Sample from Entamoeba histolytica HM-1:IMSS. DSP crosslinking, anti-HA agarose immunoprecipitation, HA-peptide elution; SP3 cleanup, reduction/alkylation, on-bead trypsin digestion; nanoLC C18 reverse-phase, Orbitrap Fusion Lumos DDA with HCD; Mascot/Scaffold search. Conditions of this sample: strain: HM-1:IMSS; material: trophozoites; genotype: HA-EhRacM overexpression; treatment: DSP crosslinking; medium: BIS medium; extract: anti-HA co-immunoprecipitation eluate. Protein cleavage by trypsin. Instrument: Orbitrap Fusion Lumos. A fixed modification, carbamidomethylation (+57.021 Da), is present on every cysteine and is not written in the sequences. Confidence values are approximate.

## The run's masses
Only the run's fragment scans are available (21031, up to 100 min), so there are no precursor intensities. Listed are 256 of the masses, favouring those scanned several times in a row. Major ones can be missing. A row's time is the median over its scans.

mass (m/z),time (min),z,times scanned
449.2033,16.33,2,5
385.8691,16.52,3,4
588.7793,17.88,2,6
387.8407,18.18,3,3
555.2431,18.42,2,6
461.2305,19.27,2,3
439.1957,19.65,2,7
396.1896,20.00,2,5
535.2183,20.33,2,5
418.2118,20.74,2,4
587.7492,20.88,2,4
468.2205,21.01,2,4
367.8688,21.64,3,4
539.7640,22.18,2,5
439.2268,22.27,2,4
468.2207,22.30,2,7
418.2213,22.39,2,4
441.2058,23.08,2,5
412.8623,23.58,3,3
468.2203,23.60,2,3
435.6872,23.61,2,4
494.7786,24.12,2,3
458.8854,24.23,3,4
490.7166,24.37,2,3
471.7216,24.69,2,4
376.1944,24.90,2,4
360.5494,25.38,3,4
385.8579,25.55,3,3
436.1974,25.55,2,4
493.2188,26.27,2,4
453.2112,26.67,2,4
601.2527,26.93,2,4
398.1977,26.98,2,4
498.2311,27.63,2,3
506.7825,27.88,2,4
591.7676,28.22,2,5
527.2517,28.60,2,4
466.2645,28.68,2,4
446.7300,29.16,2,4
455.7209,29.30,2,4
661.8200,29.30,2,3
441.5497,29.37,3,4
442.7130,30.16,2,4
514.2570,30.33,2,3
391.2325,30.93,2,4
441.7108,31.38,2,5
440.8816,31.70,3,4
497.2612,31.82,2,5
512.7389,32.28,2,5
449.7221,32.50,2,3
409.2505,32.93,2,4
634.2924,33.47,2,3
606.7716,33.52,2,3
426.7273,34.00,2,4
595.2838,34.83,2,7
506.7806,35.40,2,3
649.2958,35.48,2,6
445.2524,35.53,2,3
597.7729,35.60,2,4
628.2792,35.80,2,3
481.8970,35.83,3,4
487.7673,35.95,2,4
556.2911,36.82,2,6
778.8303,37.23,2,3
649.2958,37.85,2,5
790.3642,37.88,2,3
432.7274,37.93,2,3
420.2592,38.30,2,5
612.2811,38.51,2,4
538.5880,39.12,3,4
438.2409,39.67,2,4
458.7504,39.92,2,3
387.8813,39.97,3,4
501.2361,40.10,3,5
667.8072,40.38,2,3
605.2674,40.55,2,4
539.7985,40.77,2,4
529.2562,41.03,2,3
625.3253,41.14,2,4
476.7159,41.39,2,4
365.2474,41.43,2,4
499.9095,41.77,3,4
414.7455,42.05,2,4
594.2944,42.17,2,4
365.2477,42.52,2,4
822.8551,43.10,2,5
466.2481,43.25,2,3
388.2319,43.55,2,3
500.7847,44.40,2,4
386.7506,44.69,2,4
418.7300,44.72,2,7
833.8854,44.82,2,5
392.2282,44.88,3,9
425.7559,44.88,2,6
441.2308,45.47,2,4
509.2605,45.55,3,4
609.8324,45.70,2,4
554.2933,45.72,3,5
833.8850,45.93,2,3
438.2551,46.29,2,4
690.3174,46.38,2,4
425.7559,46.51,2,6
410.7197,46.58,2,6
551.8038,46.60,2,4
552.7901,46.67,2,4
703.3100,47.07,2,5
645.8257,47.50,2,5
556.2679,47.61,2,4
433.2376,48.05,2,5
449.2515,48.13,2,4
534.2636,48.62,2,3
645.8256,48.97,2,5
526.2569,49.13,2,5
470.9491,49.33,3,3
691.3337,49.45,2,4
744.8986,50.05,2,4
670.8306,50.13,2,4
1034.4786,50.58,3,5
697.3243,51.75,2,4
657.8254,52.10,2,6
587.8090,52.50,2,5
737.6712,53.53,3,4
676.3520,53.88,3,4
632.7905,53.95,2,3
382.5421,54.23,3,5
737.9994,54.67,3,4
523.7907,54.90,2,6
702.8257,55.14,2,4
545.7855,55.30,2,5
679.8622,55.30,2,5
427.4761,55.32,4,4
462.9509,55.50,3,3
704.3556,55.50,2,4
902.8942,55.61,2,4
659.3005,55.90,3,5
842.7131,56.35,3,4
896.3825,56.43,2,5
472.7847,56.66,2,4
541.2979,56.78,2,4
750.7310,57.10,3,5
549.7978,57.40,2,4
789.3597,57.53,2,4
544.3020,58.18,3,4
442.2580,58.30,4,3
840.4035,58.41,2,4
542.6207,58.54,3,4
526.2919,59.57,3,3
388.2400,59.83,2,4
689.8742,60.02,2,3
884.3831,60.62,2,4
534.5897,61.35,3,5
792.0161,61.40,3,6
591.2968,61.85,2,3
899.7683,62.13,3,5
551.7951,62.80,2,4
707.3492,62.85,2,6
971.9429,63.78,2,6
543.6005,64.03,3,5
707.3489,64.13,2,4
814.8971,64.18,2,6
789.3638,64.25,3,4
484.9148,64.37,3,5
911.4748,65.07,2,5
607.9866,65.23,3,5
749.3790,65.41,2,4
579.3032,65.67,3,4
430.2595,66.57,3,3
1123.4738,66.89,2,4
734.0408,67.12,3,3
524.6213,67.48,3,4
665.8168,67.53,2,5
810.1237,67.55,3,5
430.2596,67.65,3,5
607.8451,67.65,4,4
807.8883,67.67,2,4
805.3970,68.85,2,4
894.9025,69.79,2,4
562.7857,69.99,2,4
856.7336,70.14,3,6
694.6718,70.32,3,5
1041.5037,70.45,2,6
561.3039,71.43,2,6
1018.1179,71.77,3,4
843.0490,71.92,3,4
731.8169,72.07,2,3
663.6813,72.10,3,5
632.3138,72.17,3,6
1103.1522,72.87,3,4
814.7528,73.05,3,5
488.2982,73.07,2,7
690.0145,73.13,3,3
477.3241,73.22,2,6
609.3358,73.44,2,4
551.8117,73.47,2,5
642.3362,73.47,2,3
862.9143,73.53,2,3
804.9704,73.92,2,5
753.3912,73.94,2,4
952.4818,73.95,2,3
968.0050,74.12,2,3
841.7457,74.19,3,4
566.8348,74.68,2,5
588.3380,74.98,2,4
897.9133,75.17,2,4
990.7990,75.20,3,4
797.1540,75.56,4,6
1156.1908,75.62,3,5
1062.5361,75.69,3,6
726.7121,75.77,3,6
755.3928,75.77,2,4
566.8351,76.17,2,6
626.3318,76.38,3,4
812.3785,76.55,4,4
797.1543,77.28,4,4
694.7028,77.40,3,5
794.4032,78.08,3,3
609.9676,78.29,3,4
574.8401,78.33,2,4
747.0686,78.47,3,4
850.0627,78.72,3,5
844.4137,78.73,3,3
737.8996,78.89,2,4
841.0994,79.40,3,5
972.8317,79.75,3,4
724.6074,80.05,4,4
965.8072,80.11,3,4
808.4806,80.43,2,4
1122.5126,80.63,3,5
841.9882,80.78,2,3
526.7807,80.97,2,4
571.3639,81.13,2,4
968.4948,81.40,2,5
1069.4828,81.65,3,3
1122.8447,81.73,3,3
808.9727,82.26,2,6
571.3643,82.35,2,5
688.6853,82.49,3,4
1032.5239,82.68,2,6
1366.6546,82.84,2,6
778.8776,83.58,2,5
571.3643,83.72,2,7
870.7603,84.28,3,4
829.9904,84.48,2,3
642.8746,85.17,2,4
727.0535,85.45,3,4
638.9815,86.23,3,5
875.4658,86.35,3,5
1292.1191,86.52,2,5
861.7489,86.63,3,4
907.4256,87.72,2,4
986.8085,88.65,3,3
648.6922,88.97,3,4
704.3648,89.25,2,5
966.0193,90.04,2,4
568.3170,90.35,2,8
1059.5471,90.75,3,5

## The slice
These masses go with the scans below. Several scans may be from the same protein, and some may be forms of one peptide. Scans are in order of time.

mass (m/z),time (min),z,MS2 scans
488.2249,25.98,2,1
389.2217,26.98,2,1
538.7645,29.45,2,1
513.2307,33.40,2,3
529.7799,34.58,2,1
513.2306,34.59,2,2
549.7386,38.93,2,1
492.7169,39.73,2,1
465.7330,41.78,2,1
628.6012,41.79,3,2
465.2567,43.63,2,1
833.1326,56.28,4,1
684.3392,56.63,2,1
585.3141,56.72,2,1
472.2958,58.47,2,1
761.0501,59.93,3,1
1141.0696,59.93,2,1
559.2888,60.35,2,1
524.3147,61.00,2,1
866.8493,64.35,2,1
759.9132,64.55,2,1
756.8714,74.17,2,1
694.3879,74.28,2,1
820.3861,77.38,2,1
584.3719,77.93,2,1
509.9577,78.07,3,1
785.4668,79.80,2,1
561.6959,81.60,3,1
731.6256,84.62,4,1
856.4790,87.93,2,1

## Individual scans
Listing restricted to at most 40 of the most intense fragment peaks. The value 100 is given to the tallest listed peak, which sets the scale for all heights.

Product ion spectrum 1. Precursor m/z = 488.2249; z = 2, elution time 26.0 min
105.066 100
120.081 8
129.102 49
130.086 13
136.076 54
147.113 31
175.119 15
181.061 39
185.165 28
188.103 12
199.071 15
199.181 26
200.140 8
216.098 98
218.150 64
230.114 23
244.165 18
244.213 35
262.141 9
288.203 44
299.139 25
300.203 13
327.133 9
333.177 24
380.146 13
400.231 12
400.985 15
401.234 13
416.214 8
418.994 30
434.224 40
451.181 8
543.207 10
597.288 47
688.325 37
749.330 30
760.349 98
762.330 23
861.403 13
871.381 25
Sequences that fit:
- SQYYTDAK 99%
Source protein: Dipeptidyl-peptidase, putative (EHI_182720, C4LV53)
Annotation: 760.35 [y6], 216.10 [b2], 218.15 [y2], 136.08 [immonium Y], 129.10 [y1-H2O], 597.29 [y5], 434.22 [y4], 147.11 [y1], 871.38 [y7-NH3], 299.14 [internal YY-CO], 333.18 [y3], 199.07 [b2-NH3], 130.09 [y1-NH3], 380.15 [internal YTD], 188.10 [a2], 543.21 [internal YYTD], 327.13 [internal YY], 200.14 [y2-H2O], 451.18 [internal YTDA], 416.21 [y4-H2O]

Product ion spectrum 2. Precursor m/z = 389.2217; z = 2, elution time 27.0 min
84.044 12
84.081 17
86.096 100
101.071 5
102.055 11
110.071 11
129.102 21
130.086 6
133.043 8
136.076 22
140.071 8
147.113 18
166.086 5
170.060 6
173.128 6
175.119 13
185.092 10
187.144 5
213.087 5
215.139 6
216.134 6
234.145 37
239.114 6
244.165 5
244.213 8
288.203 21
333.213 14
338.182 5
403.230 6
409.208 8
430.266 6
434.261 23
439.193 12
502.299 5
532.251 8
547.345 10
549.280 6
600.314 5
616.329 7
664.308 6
Sequences that fit:
- ETLTVSK 99%
Source protein: Uncharacterized protein (EHI_194240, C4LZT8)
Annotation: 86.10 [immonium L/I], 234.15 [y2], 434.26 [y4], 129.10 [y1-H2O], 147.11 [y1], 84.08 [immonium K-NH3], 333.21 [y3], 84.04 [immonium E-H2O], 102.06 [a1], 547.35 [y5], 130.09 [y1-NH3], 215.14 [internal TL], 216.13 [y2-H2O], 187.14 [internal TL-CO], 213.09 [b2-H2O]

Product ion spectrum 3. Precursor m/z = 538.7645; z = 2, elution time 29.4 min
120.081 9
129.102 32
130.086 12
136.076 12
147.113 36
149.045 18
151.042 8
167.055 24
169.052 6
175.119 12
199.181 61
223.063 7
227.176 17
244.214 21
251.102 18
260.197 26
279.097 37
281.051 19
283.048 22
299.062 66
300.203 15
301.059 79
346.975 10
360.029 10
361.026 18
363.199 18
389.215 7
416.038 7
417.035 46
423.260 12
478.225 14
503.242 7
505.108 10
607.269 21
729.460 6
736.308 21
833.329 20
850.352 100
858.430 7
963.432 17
Sequences that fit:
- LLNEEDSTR 99%
Source protein: Rab GTPase activating protein, putative (EHI_015260, C4M0W4)
Annotation: 850.35 [y7], 199.18 [a2], 736.31 [y6], 607.27 [y5], 833.33 [y7-NH3], 363.20 [y3], 963.43 [y8], 227.18 [b2], 478.23 [y4], 175.12 [y1]

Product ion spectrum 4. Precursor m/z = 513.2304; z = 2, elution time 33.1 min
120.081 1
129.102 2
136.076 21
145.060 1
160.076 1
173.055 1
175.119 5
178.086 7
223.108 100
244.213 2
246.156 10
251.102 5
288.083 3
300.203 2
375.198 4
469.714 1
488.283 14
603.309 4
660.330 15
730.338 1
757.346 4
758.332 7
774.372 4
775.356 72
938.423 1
Sequences that fit:
- DKEEYDAR 30%
- something unlisted 70%
Source protein: Uncharacterized protein (EHI_181170, B1N3W4), if the peptide is right
Annotation: 136.08 [immonium Y], 246.16 [y2], 175.12 [y1]
Looks chimeric with: SYNGDLEAR (2+, m/z 512.74): 251.10 [b2], 375.20 [y3], 488.28 [y4], 603.31 [y5], 660.33 [y6], 774.37 [y7]

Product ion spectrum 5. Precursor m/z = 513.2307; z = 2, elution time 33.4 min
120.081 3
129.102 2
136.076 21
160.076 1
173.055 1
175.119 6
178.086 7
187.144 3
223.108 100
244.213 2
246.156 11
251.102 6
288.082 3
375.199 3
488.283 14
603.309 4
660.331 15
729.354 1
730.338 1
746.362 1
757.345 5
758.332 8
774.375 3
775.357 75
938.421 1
Sequences that fit:
- DKEEYDAR 30%
- something unlisted 70%
Source protein: Uncharacterized protein (EHI_181170, B1N3W4), if the peptide is right
Annotation: 136.08 [immonium Y], 246.16 [y2], 175.12 [y1]
Looks chimeric with: SYNGDLEAR (2+, m/z 512.74): 251.10 [b2], 375.20 [y3], 488.28 [y4], 603.31 [y5], 660.33 [y6], 774.38 [y7]

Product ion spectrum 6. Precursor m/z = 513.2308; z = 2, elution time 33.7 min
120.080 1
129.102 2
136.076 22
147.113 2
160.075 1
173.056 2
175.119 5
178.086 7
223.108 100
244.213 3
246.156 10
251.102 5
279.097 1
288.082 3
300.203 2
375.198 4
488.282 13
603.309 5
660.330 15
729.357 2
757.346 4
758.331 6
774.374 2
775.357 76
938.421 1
Sequences that fit:
- DKEEYDAR 25%
- something unlisted 75%
Source protein: Uncharacterized protein (EHI_181170, B1N3W4), if the peptide is right
Annotation: 136.08 [immonium Y], 246.16 [y2], 175.12 [y1]

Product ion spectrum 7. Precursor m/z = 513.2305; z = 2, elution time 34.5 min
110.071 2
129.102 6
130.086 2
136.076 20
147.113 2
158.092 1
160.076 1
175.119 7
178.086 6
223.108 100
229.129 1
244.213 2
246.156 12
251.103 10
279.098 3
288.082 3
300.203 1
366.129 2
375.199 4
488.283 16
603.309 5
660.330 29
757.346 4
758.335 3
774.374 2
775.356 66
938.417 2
Sequences that fit:
- DKEEYDAR 45%
- something unlisted 55%
Source protein: Uncharacterized protein (EHI_181170, B1N3W4), if the peptide is right
Annotation: 136.08 [immonium Y], 246.16 [y2], 175.12 [y1], 229.13 [y2-NH3], 158.09 [y1-NH3]

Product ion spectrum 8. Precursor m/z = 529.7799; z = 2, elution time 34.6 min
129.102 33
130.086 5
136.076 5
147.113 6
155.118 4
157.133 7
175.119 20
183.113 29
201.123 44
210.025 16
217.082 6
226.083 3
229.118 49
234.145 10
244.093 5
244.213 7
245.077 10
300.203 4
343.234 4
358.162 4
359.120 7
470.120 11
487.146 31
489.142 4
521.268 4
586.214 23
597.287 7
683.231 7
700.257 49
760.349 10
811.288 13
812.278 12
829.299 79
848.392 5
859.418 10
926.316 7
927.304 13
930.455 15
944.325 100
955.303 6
Sequences that fit:
- KAVYSFESK 90%
Source protein: Dipeptidyl-peptidase, putative (EHI_182720, C4LV53)
Annotation: 129.10 [y1-H2O], 183.11 [b2-NH3], 930.46 [y8], 760.35 [y6], 859.42 [y7], 234.15 [y2], 597.29 [y5], 147.11 [y1], 130.09 [y1-NH3], 136.08 [immonium Y], 521.27 [precursor-NH3(2+)]

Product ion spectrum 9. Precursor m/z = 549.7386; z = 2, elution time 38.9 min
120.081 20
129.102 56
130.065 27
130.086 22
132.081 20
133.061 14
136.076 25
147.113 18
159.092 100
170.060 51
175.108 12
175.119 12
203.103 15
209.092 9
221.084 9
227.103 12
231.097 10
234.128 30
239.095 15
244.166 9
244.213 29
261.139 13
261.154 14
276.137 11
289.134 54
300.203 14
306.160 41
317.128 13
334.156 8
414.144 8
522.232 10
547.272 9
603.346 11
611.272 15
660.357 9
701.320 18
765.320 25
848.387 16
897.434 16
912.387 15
Sequences that fit:
- WFNENM(ox)KN 99%
Source protein: Dipeptidyl-peptidase, putative (EHI_182720, C4LV53)
Annotation: 159.09 [immonium W], 306.16 [a2], 765.32 [y6], 120.08 [immonium F], 701.32 [y6-CH4SO], 848.39 [y7-CH4SO], 912.39 [y7], 133.06 [y1], 261.15 [y2], 522.23 [y4], 334.16 [b2]

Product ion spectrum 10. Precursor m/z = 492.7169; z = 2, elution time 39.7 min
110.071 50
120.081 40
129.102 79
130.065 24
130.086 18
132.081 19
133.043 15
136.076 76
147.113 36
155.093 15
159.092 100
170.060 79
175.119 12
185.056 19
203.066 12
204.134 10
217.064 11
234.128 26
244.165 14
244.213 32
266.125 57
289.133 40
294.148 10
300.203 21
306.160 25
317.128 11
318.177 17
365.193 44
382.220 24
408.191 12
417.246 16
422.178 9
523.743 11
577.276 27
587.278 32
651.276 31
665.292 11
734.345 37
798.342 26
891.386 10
Relative to scan 9, the neutral mass is about 114.04 Da lighter. Shifted by that mass: that scan's y2 to 147.11 (y1 here), y4 to 408.19 (y3 here), y6 to 651.28 (y5 here), y7 to 798.34 (y6 here).
Sequences that fit:
- WFNENM(ox)K 99%
Source protein: Dipeptidyl-peptidase, putative (EHI_182720, C4LV53)
Annotation: 159.09 [immonium W], 129.10 [y1-H2O], 120.08 [immonium F], 734.35 [y6-CH4SO], 147.11 [y1], 587.28 [y5-CH4SO], 651.28 [y5], 798.34 [y6], 306.16 [a2], 130.09 [y1-NH3], 408.19 [y3], 294.15 [y2]

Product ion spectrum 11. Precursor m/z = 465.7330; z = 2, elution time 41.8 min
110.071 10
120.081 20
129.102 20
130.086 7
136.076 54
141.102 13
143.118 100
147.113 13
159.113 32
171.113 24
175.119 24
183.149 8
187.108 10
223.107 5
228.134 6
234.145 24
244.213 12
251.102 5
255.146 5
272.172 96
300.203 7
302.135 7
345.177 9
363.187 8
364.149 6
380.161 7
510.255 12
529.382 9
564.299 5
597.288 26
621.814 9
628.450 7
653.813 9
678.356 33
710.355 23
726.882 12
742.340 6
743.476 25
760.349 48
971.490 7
Compared with scan 8, this peptide measures about 128.09 Da lighter. Recurring here: that scan's y1, y2, y5 and y6.
Sequences that fit:
- AVYSFESK 99%
Source protein: Dipeptidyl-peptidase, putative (EHI_182720, C4LV53)
Annotation: 143.12 [a2], 136.08 [immonium Y], 760.35 [y6], 597.29 [y5], 171.11 [b2], 234.15 [y2], 129.10 [y1-H2O], 120.08 [immonium F], 147.11 [y1], 510.26 [y4], 345.18 [y3-H2O], 363.19 [y3], 130.09 [y1-NH3], 364.15 [internal SFE], 742.34 [y6-H2O], 223.11 [internal YS-CO], 251.10 [internal YS]

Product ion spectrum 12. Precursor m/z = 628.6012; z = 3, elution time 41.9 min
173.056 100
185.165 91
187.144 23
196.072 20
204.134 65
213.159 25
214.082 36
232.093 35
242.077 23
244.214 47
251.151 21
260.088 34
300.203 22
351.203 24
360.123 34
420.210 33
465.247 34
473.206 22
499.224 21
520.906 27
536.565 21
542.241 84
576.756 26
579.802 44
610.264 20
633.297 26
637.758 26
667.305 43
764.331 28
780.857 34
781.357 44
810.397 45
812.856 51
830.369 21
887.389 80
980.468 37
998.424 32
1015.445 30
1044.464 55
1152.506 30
Sequences that fit:
- DGSPM(ox)DIHQGYSDNFGK 99%
Source protein: DNA-directed RNA polymerases I, II, and III subunit RPABC3 (EHI_038570, C4LZP1)
Annotation: 173.06 [b2], 542.24 [y14(3+)], 887.39 [y8], 204.13 [y2], 812.86 [y14(2+)], 781.36 [y14-CH4SO(2+) isotope], 667.31 [y6], 232.09 [a3], 780.86 [y14-CH4SO(2+)], 465.25 [y4], 360.12 [internal PM(ox)D], 260.09 [b3], 998.42 [y9-NH3], 1152.51 [y10], 1015.45 [y9], 764.33 [y13(2+)], 633.30 [y11(2+)], 576.76 [y10(2+)], 351.20 [y3], 242.08 [b3-H2O], 473.21 [internal PM(ox)DI], 499.22 [y9-H2O(2+)], 251.15 [internal IH], 830.37 [y7], 610.26 [internal PM(ox)DIH]

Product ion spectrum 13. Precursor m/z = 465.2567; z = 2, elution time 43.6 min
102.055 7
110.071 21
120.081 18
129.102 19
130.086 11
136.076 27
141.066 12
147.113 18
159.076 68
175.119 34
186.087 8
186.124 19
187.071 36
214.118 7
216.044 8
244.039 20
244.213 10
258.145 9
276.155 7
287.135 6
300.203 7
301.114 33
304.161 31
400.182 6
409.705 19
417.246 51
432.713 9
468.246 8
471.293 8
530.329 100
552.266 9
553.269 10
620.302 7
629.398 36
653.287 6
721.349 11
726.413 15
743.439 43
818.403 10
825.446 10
Sequences that fit:
- DANVLIER 99%
Source protein: Uncharacterized protein (EHI_194240, C4LZT8)
Annotation: 530.33 [y4], 159.08 [a2], 417.25 [y3], 743.44 [y6], 629.40 [y5], 187.07 [b2], 175.12 [y1], 301.11 [b3], 304.16 [y2], 186.12 [internal NV-CO], 726.41 [y6-NH3], 186.09 [internal AN], 214.12 [internal NV], 102.06 [immonium E], 287.14 [y2-NH3], 400.18 [b4]

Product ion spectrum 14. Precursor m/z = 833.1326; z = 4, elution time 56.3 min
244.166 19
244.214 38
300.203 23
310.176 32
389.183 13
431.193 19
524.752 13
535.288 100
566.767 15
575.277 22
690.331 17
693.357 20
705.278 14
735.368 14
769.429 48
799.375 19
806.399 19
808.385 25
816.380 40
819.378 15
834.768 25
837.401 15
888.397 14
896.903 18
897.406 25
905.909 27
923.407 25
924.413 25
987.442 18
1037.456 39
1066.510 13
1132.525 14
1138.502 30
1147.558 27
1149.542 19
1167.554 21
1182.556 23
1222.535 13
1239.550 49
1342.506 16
Sequences that fit:
- QTSHHVFTQTPFGEGSSYVTTNDDGTPQYK 90%
Source protein: Dipeptidyl-peptidase, putative (EHI_182720, C4LV53)
Annotation: 535.29 [y4], 1239.55 [y11], 1037.46 [y9], 310.18 [y2], 1138.50 [y10], 905.91 [b17-H2O(2+)], 808.39 [y7], 924.41 [y8 isotope], 923.41 [y8], 575.28 [b10-H2O(2+)], 1167.55 [b10], 693.36 [y6], 1149.54 [b10-H2O], 431.19 [internal PFGE], 799.38 [b14(2+)], 987.44 [b18-H2O(2+)], 690.33 [b6], 837.40 [b7], 1066.51 [b9], 1222.54 [y11-NH3], 524.75 [b9-H2O(2+)], 389.18 [internal PQY]

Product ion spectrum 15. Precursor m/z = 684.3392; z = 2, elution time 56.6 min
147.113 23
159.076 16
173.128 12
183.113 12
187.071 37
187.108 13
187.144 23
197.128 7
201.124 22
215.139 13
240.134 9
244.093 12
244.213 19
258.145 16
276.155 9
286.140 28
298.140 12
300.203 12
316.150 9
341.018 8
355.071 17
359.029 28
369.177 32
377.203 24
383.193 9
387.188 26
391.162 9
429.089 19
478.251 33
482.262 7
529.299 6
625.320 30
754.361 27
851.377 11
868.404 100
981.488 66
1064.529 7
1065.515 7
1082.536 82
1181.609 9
Sequences that fit:
- ADVTLNEFTTEK 99%
Source protein: Dipeptidyl-peptidase, putative (EHI_182720, C4LV53)
Annotation: 868.40 [y7], 1082.54 [y9], 981.49 [y8], 187.07 [b2], 478.25 [y4], 369.18 [b4-H2O], 625.32 [y5], 286.14 [b3], 754.36 [y6], 387.19 [b4], 377.20 [y3], 187.14 [internal TL-CO], 147.11 [y1], 201.12 [internal VT], 159.08 [a2], 258.15 [a3], 215.14 [internal TL], 298.14 [internal DVT-H2O], 173.13 [internal VT-CO], 183.11 [internal VT-H2O], 244.09 [internal NE], 851.38 [y7-NH3], 276.16 [y2], 1181.61 [y10], 391.16 [internal NEF], 316.15 [internal DVT], 1064.53 [y9-H2O], 1065.52 [y9-NH3], 197.13 [internal TL-H2O], 482.26 [b5-H2O]

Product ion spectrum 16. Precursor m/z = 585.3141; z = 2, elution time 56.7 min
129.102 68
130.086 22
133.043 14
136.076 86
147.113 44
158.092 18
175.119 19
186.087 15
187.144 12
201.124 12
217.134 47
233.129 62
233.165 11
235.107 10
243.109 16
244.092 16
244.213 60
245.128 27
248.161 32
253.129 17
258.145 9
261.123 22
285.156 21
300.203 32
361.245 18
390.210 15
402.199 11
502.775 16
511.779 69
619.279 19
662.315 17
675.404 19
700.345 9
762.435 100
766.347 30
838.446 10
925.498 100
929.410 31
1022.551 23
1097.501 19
Sequences that fit:
- FPYSTNVLTK 99%
Source protein: Dipeptidyl-peptidase, putative (EHI_182720, C4LV53)
Annotation: 925.50 [y8], 762.44 [y7], 136.08 [immonium Y], 511.78 [y9(2+)], 129.10 [y1-H2O], 233.13 [internal PY-CO], 217.13 [a2], 147.11 [y1], 248.16 [y2], 245.13 [b2], 1022.55 [y9], 130.09 [y1-NH3], 261.12 [internal PY], 675.40 [y6], 361.25 [y3], 662.32 [internal PYSTNV], 502.78 [y9-H2O(2+)], 402.20 [internal STNV]
Looks chimeric with: NAVITCPAYFNDSQR (3+, m/z 585.94): 175.12 [y1], 186.09 [b2], 285.16 [b3], 390.21 [y3], 619.28 [y5], 766.35 [y6], 929.41 [y7], 1097.50 [y9]

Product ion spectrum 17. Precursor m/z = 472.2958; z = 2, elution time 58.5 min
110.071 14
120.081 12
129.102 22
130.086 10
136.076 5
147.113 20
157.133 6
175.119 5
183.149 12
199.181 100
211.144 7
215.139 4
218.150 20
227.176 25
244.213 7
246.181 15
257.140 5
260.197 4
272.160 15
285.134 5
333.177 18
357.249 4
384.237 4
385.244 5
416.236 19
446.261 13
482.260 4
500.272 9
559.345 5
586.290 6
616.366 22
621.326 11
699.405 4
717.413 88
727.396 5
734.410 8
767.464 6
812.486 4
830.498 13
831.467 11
Sequences that fit:
- IITGLLDAK 99%
Source protein: Dipeptidyl-peptidase, putative (EHI_182720, C4LV53)
Annotation: 199.18 [a2], 717.41 [y7], 227.18 [b2], 129.10 [y1-H2O], 616.37 [y6], 147.11 [y1], 218.15 [y2], 333.18 [y3], 272.16 [internal ITG], 446.26 [y4], 830.50 [y8], 130.09 [y1-NH3], 385.24 [b4], 559.35 [y5], 357.25 [a4], 699.41 [y7-H2O], 812.49 [y8-H2O], 215.14 [internal IT]

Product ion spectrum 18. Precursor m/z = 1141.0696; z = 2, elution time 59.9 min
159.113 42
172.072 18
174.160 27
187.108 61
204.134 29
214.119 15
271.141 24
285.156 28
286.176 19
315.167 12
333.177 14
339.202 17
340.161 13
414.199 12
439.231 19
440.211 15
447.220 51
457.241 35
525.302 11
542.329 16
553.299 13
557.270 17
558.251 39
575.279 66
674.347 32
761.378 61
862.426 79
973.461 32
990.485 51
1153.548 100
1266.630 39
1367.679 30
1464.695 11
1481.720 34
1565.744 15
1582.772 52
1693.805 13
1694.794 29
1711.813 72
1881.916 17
Sequences that fit:
- SVVNGIETNTLYQTSVQNEGK 99%
Source protein: Dipeptidyl-peptidase, putative (EHI_182720, C4LV53)
Annotation: 1153.55 [y10], 862.43 [y8], 1711.81 [y15], 575.28 [y5], 187.11 [b2], 761.38 [y7], 1582.77 [y14], 447.22 [y4], 990.49 [y9], 159.11 [a2], 558.25 [y5-NH3], 1266.63 [y11], 457.24 [b5], 1481.72 [y13], 973.46 [y9-NH3], 674.35 [y6], 1367.68 [y12], 204.13 [y2], 1694.79 [y15-NH3], 285.16 [internal NGI], 271.14 [internal VNG], 286.18 [b3], 439.23 [b5-H2O], 172.07 [internal NG], 557.27 [y5-H2O], 1881.92 [y17], 440.21 [b5-NH3], 214.12 [internal VN], 1565.74 [y14-NH3], 333.18 [y3], 1693.81 [y15-H2O], 553.30 [b6-NH3], 414.20 [internal NGIE], 315.17 [y3-H2O], 1464.70 [y13-NH3]

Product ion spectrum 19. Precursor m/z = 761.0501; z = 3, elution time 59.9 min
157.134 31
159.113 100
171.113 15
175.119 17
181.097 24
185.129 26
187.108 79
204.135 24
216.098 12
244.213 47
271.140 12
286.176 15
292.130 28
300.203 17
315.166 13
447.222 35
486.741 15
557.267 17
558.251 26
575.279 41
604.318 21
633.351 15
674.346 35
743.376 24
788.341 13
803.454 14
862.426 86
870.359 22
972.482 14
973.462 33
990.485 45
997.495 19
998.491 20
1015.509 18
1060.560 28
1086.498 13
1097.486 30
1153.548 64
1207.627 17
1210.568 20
The same neutral mass as scan 18, in a different charge state and at about the same time. Shared peaks include that scan's b3, y2, y4, y5, y6, y8, y9 and y10.
Sequences that fit:
- SVVNGIETNTLYQTSVQNEGK 99%
Source protein: Dipeptidyl-peptidase, putative (EHI_182720, C4LV53)
Annotation: 159.11 [a2], 862.43 [y8], 187.11 [b2], 1153.55 [y10], 990.49 [y9], 575.28 [y5], 447.22 [y4], 674.35 [y6], 973.46 [y9-NH3], 292.13 [internal YQ], 558.25 [y5-NH3], 204.14 [y2], 998.49 [y18(2+)], 997.50 [b10-H2O], 1015.51 [b10], 557.27 [y5-H2O], 286.18 [b3], 486.74 [y9-H2O(2+)], 171.11 [internal GI], 972.48 [y9-H2O], 315.17 [y3-H2O], 216.10 [internal TN], 271.14 [internal VNG]

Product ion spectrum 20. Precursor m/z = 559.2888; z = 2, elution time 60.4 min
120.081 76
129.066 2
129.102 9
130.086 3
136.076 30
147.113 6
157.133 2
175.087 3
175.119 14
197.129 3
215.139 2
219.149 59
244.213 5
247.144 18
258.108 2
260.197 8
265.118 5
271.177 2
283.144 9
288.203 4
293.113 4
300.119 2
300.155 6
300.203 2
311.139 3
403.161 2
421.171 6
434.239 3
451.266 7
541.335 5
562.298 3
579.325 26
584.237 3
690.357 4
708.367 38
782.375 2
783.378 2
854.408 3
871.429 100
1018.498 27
Sequences that fit:
- VFYEQYIR 99%
Source protein: Dipeptidyl-peptidase, putative (EHI_182720, C4LV53)
Annotation: 871.43 [y6], 120.08 [immonium F], 219.15 [a2], 708.37 [y5], 136.08 [immonium Y], 1018.50 [y7], 579.33 [y4], 247.14 [b2], 175.12 [y1], 283.14 [internal FY-CO], 451.27 [y3], 421.17 [internal YEQ], 265.12 [internal YE-CO], 690.36 [y5-H2O], 288.20 [y2], 293.11 [internal YE], 854.41 [y6-NH3], 562.30 [y4-NH3], 584.24 [internal YEQY], 311.14 [internal FY], 434.24 [y3-NH3], 258.11 [internal EQ], 271.18 [y2-NH3], 403.16 [internal YEQ-H2O]

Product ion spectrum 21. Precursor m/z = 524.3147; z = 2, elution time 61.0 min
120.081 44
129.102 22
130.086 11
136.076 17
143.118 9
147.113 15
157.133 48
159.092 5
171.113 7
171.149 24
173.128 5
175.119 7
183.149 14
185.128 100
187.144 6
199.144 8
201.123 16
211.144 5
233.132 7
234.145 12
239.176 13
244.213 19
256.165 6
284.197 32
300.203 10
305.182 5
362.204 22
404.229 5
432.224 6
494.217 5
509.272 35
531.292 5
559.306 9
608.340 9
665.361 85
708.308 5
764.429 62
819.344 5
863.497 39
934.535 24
Sequences that fit:
- IAVVGVFGASK 99%
Source protein: Dipeptidyl-peptidase, putative (EHI_182720, C4LV53)
Annotation: 185.13 [b2], 665.36 [y7], 764.43 [y8], 157.13 [a2], 120.08 [immonium F], 863.50 [y9], 509.27 [y5], 284.20 [b3], 934.54 [y10], 171.15 [internal VV-CO], 129.10 [y1-H2O], 362.20 [y4], 147.11 [y1], 234.15 [y2], 130.09 [y1-NH3], 143.12 [internal AV-CO], 608.34 [y6], 199.14 [internal VV], 171.11 [internal AV], 256.17 [internal VVG], 305.18 [y3]

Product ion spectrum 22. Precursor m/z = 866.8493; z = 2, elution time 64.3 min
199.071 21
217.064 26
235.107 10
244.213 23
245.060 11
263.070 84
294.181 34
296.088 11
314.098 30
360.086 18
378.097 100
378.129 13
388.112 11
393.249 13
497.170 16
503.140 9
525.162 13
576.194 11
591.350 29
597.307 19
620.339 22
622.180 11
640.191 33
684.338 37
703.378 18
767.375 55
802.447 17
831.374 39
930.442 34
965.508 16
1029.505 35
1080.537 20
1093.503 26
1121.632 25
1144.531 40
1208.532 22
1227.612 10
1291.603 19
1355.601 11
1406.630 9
Sequences that fit:
- M(ox)DDFDYVM(diox)SGMVFK 50%
- M(ox)DDFDYVMSGM(diox)VFK 40%
These differ only in where the modification sits.
Source protein: DNA-directed RNA polymerases I, II, and III subunit RPABC3 (EHI_038570, C4LZP1)
Annotation for the first candidate: 378.10 [b3], 263.07 [b2], 831.37 [y7], 930.44 [y8], 294.18 [y2], 640.19 [b5], 314.10 [b3-CH4SO], 1093.50 [y9], 1208.53 [y10], 199.07 [b2-CH4SO], 360.09 [b3-H2O], 497.17 [a4], 525.16 [b4], 378.13 [internal DDF], 393.25 [y3], 622.18 [b5-H2O], 576.19 [b5-CH4SO], 1355.60 [y11], 245.06 [b2-H2O]

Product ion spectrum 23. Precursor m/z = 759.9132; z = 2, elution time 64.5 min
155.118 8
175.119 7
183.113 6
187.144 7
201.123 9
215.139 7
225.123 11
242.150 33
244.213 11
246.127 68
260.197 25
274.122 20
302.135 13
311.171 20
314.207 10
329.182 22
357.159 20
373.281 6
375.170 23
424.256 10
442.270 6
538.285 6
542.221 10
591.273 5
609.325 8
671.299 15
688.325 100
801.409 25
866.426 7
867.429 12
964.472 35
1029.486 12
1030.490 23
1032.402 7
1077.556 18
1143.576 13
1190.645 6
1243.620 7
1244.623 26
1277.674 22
Sequences that fit:
- IQSLLYLPSNNEK 99%
Source protein: Dipeptidyl-peptidase, putative (EHI_182720, C4LV53)
Annotation: 688.33 [y6], 964.47 [y8], 242.15 [b2], 801.41 [y7], 1277.67 [y11], 329.18 [b3], 311.17 [b3-H2O], 1077.56 [y9], 671.30 [y6-NH3], 225.12 [b2-NH3], 314.21 [internal SLL], 542.22 [internal PSNNE], 424.26 [b4-H2O], 201.12 [internal SL], 442.27 [b4], 1190.65 [y10], 183.11 [internal SL-H2O], 591.27 [y5]

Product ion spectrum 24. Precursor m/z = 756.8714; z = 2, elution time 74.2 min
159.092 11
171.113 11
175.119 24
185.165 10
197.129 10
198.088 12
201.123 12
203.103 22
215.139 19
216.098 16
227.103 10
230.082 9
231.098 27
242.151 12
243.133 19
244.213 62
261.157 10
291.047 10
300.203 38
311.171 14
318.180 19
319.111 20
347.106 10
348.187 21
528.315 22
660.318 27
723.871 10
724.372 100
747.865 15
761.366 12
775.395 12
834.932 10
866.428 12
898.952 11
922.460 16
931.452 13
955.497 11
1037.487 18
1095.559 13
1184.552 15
Sequences that fit:
- QSLFDFNEALSGGK 99%
Source protein: Rab GTPase activating protein, putative (EHI_015260, C4M0W4)
Annotation: 348.19 [y4], 1037.49 [y10], 922.46 [y9], 216.10 [b2], 747.87 [precursor-H2O(2+)], 1184.55 [y11], 311.17 [b3-H2O], 198.09 [b2-H2O], 775.40 [y8], 261.16 [y3]

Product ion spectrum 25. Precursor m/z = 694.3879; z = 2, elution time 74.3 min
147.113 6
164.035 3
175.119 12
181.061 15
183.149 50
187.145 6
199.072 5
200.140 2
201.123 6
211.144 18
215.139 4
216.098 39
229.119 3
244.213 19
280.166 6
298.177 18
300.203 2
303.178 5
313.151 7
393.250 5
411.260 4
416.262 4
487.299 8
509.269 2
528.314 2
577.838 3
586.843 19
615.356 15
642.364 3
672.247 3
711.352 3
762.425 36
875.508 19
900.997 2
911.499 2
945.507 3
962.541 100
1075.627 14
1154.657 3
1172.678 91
Sequences that fit:
- SQPISLFQALQR 99%
Source protein: Dipeptidyl-peptidase, putative (EHI_182720, C4LV53)
Annotation: 962.54 [y8], 1172.68 [y10], 183.15 [internal PI-CO], 216.10 [b2], 762.43 [y6], 875.51 [y7], 586.84 [y10(2+)], 298.18 [internal PIS], 211.14 [internal PI], 615.36 [y5], 1075.63 [y9], 175.12 [y1], 487.30 [y4], 313.15 [b3], 280.17 [internal PIS-H2O], 201.12 [internal IS], 303.18 [y2], 199.07 [b2-NH3], 416.26 [y3], 411.26 [internal PISL], 945.51 [y8-NH3], 577.84 [y10-H2O(2+)], 642.36 [y11-NH3(2+)]

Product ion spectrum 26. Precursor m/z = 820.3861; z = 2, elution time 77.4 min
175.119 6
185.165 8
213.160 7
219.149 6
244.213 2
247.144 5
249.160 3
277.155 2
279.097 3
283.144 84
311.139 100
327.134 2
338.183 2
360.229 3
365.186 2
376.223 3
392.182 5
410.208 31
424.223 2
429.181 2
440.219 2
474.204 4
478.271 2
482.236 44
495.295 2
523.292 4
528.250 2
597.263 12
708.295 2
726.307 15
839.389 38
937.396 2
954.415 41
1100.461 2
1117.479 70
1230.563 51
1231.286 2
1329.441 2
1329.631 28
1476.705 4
Sequences that fit:
- YFVLYDLEDGSYR 99%
Source protein: Dipeptidyl-peptidase, putative (EHI_182720, C4LV53)
Annotation: 311.14 [b2], 283.14 [a2], 1117.48 [y9], 1230.56 [y10], 482.24 [y4], 954.42 [y8], 839.39 [y7], 410.21 [b3], 1329.63 [y11], 726.31 [y6], 597.26 [y5], 185.17 [internal VL-CO], 213.16 [internal VL], 175.12 [y1], 219.15 [internal FV-CO], 247.14 [internal FV], 392.18 [internal LYD], 523.29 [b4], 1476.71 [y12], 360.23 [internal FVL], 249.16 [internal LY-CO], 279.10 [internal YD], 376.22 [internal VLY], 937.40 [y8-NH3], 495.30 [a4], 277.16 [internal LY], 1100.46 [y9-NH3], 708.30 [y6-H2O], 338.18 [y2]

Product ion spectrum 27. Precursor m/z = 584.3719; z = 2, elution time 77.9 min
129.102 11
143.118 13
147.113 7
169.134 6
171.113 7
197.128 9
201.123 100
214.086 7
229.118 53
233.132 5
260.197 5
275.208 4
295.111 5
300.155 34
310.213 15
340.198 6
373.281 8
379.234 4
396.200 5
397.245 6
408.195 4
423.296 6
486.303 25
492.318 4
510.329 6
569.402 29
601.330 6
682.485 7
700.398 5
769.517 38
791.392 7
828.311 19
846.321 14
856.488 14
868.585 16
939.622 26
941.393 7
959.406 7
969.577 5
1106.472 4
Sequences that fit:
- DIAVSLPVIIK 99%
Source protein: Dipeptidyl-peptidase, putative (EHI_182720, C4LV53)
Annotation: 201.12 [a2], 229.12 [b2], 769.52 [y7], 300.16 [b3], 569.40 [y5], 939.62 [y9], 868.59 [y8], 310.21 [internal LPV], 143.12 [internal AV-CO], 129.10 [y1-H2O], 197.13 [internal PV], 373.28 [y3], 171.11 [internal AV], 147.11 [y1], 682.49 [y6], 423.30 [internal LPVI], 397.25 [internal VSLP], 169.13 [internal PV-CO], 260.20 [y2]

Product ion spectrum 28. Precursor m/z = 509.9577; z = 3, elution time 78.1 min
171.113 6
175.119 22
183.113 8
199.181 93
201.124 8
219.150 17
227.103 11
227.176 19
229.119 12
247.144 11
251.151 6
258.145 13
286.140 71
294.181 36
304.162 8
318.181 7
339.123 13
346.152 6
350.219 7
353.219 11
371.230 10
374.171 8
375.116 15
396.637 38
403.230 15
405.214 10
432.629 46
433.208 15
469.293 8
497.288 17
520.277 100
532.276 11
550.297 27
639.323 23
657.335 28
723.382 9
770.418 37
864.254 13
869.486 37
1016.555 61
Sequences that fit:
- ILDGIFVLHPEFK 99%
Source protein: Rab GTPase activating protein, putative (EHI_015260, C4M0W4)
Annotation: 520.28 [y4], 199.18 [a2], 286.14 [internal LDG], 1016.56 [y8], 770.42 [y6], 869.49 [y7], 294.18 [y2], 657.34 [y5], 639.32 [y5-H2O], 227.18 [b2], 497.29 [internal FVLH], 219.15 [internal FV-CO], 433.21 [internal DGIF], 229.12 [internal LD], 247.14 [internal FV], 227.10 [internal PE], 405.21 [y3-H2O], 374.17 [internal PEF], 201.12 [internal LD-CO], 318.18 [internal GIF], 350.22 [internal VLH], 251.15 [internal LH], 171.11 [internal GI]

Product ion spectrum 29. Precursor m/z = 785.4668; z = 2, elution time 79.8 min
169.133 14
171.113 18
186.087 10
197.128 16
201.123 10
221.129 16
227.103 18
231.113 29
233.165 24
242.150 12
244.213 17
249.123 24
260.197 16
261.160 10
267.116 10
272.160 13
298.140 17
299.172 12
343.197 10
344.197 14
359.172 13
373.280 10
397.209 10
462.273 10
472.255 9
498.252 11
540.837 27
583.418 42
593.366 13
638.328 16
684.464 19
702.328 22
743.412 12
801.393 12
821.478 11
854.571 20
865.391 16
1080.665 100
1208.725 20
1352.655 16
Sequences that fit:
- FTLGAPEAVTPLLIK 99%
Source protein: Actin binding protein, putative (EHI_038800, C4LZQ3)
Annotation: 1080.67 [y10], 583.42 [y5], 231.11 [b2-H2O], 540.84 [y10(2+)], 249.12 [b2], 1208.73 [y12], 854.57 [y8], 684.46 [y6], 227.10 [internal PE], 171.11 [internal LG], 298.14 [internal APE], 221.13 [a2], 260.20 [y2], 344.20 [b3-H2O], 272.16 [internal TLG], 242.15 [internal LGA], 498.25 [internal PEAVT], 373.28 [y3], 343.20 [internal TLGA], 201.12 [internal VT], 397.21 [internal PEAV], 472.26 [b5-H2O]

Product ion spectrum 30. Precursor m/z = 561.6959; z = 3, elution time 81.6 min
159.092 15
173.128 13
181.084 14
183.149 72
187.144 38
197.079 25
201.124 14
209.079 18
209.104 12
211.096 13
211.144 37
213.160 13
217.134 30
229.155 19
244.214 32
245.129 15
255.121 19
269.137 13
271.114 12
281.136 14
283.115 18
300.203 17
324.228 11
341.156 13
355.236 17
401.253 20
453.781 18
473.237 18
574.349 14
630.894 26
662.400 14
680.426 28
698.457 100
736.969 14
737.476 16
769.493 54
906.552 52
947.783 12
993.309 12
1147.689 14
Sequences that fit:
- LPIVLAAVHAPILSIR 90%
Source protein: Dipeptidyl-peptidase, putative (EHI_182720, C4LV53)
Annotation: 698.46 [y6], 183.15 [a2], 769.49 [y7], 906.55 [y8], 211.14 [b2], 680.43 [y13(2+)], 630.89 [y12(2+)], 453.78 [y8(2+)], 355.24 [internal VLAA], 737.48 [y14(2+) isotope], 1147.69 [y11], 574.35 [y11(2+)], 201.12 [internal LS], 736.97 [y14(2+)], 213.16 [internal IV], 173.13 [internal LS-CO], 209.10 [internal HA], 324.23 [b3]

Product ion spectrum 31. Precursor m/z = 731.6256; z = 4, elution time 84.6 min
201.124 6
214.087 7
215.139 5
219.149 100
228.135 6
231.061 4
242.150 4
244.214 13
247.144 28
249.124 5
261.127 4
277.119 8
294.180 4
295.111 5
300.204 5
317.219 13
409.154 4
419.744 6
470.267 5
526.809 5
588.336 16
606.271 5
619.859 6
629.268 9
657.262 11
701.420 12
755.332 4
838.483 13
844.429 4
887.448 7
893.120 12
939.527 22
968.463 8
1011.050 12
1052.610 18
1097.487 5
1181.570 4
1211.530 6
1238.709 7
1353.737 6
Sequences that fit:
- FVFEENHPTIENLDSVLTHIGVDGIK 90%
Source protein: Purine nucleoside phosphorylase, putative (EHI_012720, C4MAV9)
Annotation: 219.15 [a2], 247.14 [b2], 939.53 [y9], 1052.61 [y10], 588.34 [y6], 838.48 [y8], 317.22 [y3], 701.42 [y7], 893.12 [y24(3+)], 1011.05 [y19(2+)], 277.12 [internal FE], 1238.71 [y12], 419.74 [y8(2+)], 1353.74 [y13], 619.86 [y12(2+)], 228.14 [internal NL], 249.12 [internal FE-CO], 470.27 [y9(2+)], 526.81 [y10(2+)], 215.14 [internal TI]

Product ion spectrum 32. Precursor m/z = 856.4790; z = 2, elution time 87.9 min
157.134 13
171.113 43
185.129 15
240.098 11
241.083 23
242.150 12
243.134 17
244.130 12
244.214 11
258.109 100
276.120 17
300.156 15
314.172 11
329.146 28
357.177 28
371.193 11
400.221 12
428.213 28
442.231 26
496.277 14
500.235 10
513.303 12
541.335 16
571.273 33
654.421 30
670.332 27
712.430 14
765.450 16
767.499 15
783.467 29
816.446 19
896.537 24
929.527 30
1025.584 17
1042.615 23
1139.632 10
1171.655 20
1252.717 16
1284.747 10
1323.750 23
Sequences that fit:
- VAADALEILDKLALEQ 99%
Source protein: Purine nucleoside phosphorylase, putative (EHI_012720, C4MAV9)
Annotation: 258.11 [y2-H2O], 171.11 [b2], 929.53 [y8], 329.15 [internal AADA], 428.21 [b5], 357.18 [b4], 442.23 [y4-H2O], 1042.62 [y9], 1323.75 [b13], 1171.66 [y10], 816.45 [y7], 1025.58 [y9-NH3], 243.13 [internal LE], 276.12 [y2], 1252.72 [b12], 185.13 [internal AL], 300.16 [internal DAL], 157.13 [internal AL-CO], 242.15 [b3], 513.30 [y9-NH3(2+)], 400.22 [a5], 244.13 [internal DK], 371.19 [y3-H2O], 314.17 [internal ALE], 1284.75 [y11], 1139.63 [b11]

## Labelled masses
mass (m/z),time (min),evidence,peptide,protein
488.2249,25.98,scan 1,SQYYTDAK,"Dipeptidyl-peptidase, putative (C4LV53)"
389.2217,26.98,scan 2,ETLTVSK,Uncharacterized protein (C4LZT8)
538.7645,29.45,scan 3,LLNEEDSTR,"Rab GTPase activating protein, putative (C4M0W4)"
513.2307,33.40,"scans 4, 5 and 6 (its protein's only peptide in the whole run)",DKEEYDAR (only a guess),"Uncharacterized protein (B1N3W4), if the peptide is right (rests on one peptide)"
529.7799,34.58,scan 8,KAVYSFESK,"Dipeptidyl-peptidase, putative (C4LV53)"
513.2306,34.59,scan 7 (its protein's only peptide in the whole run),DKEEYDAR (only a guess),"Uncharacterized protein (B1N3W4), if the peptide is right (rests on one peptide)"
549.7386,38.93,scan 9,WFNENM(ox)KN,"Dipeptidyl-peptidase, putative (C4LV53)"
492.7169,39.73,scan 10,WFNENM(ox)K,"Dipeptidyl-peptidase, putative (C4LV53)"
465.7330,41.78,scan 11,AVYSFESK,"Dipeptidyl-peptidase, putative (C4LV53)"
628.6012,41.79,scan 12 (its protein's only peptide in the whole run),DGSPM(ox)DIHQGYSDNFGK,"DNA-directed RNA polymerases I, II, and III subunit RPABC3 (C4LZP1) (rests on one peptide)"
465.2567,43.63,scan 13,DANVLIER,Uncharacterized protein (C4LZT8)
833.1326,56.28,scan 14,QTSHHVFTQTPFGEGSSYVTTNDDGTPQYK,"Dipeptidyl-peptidase, putative (C4LV53)"
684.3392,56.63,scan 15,ADVTLNEFTTEK,"Dipeptidyl-peptidase, putative (C4LV53)"
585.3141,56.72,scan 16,FPYSTNVLTK,"Dipeptidyl-peptidase, putative (C4LV53)"
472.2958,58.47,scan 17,IITGLLDAK,"Dipeptidyl-peptidase, putative (C4LV53)"
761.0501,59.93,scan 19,SVVNGIETNTLYQTSVQNEGK,"Dipeptidyl-peptidase, putative (C4LV53)"
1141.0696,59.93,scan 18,SVVNGIETNTLYQTSVQNEGK,"Dipeptidyl-peptidase, putative (C4LV53)"
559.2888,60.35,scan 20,VFYEQYIR,"Dipeptidyl-peptidase, putative (C4LV53)"
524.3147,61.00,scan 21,IAVVGVFGASK,"Dipeptidyl-peptidase, putative (C4LV53)"
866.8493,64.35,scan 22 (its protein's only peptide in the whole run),M(ox)DDFDYVM(diox)SGMVFK (site uncertain),"DNA-directed RNA polymerases I, II, and III subunit RPABC3 (C4LZP1) (rests on one peptide)"
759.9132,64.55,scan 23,IQSLLYLPSNNEK,"Dipeptidyl-peptidase, putative (C4LV53)"
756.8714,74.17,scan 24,QSLFDFNEALSGGK,"Rab GTPase activating protein, putative (C4M0W4)"
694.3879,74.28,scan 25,SQPISLFQALQR,"Dipeptidyl-peptidase, putative (C4LV53)"
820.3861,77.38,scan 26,YFVLYDLEDGSYR,"Dipeptidyl-peptidase, putative (C4LV53)"
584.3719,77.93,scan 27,DIAVSLPVIIK,"Dipeptidyl-peptidase, putative (C4LV53)"
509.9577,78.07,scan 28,ILDGIFVLHPEFK,"Rab GTPase activating protein, putative (C4M0W4)"
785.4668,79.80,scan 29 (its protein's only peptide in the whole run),FTLGAPEAVTPLLIK,"Actin binding protein, putative (C4LZQ3) (rests on one peptide)"
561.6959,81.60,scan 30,LPIVLAAVHAPILSIR,"Dipeptidyl-peptidase, putative (C4LV53)"
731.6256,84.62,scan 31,FVFEENHPTIENLDSVLTHIGVDGIK,"Purine nucleoside phosphorylase, putative (C4MAV9)"
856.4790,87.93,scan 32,VAADALEILDKLALEQ,"Purine nucleoside phosphorylase, putative (C4MAV9)"

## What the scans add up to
- Scans 1, 8, 9, 10, 11, 14, 15, 16, 17, 18, 19, 20, 21, 23, 25, 26, 27 and 30: 17 peptides of Dipeptidyl-peptidase, putative (EHI_182720, C4LV53). These scans cover residues 44-64, 112-122, 152-181, 293-317, 345-353, 433-445, 527-570, 618-629, 639-648 and 654-669 of its 669 residues.
- Scans 2 and 13: 2 peptides of Uncharacterized protein (EHI_194240, C4LZT8). These scans cover residues 33-40 and 155-161 of its 161 residues.
- Scans 3, 24 and 28: 3 peptides of Rab GTPase activating protein, putative (EHI_015260, C4M0W4). These scans cover residues 63-71, 79-91 and 127-140 of its 302 residues.
- Scans 12 and 22: 2 peptides of DNA-directed RNA polymerases I, II, and III subunit RPABC3 (EHI_038570, C4LZP1). These scans cover residues 63-79 and 83-96 of its 143 residues.
- Scans 31 and 32: 2 peptides of Purine nucleoside phosphorylase, putative (EHI_012720, C4MAV9). These scans cover residues 228-253 and 305-320 of its 320 residues.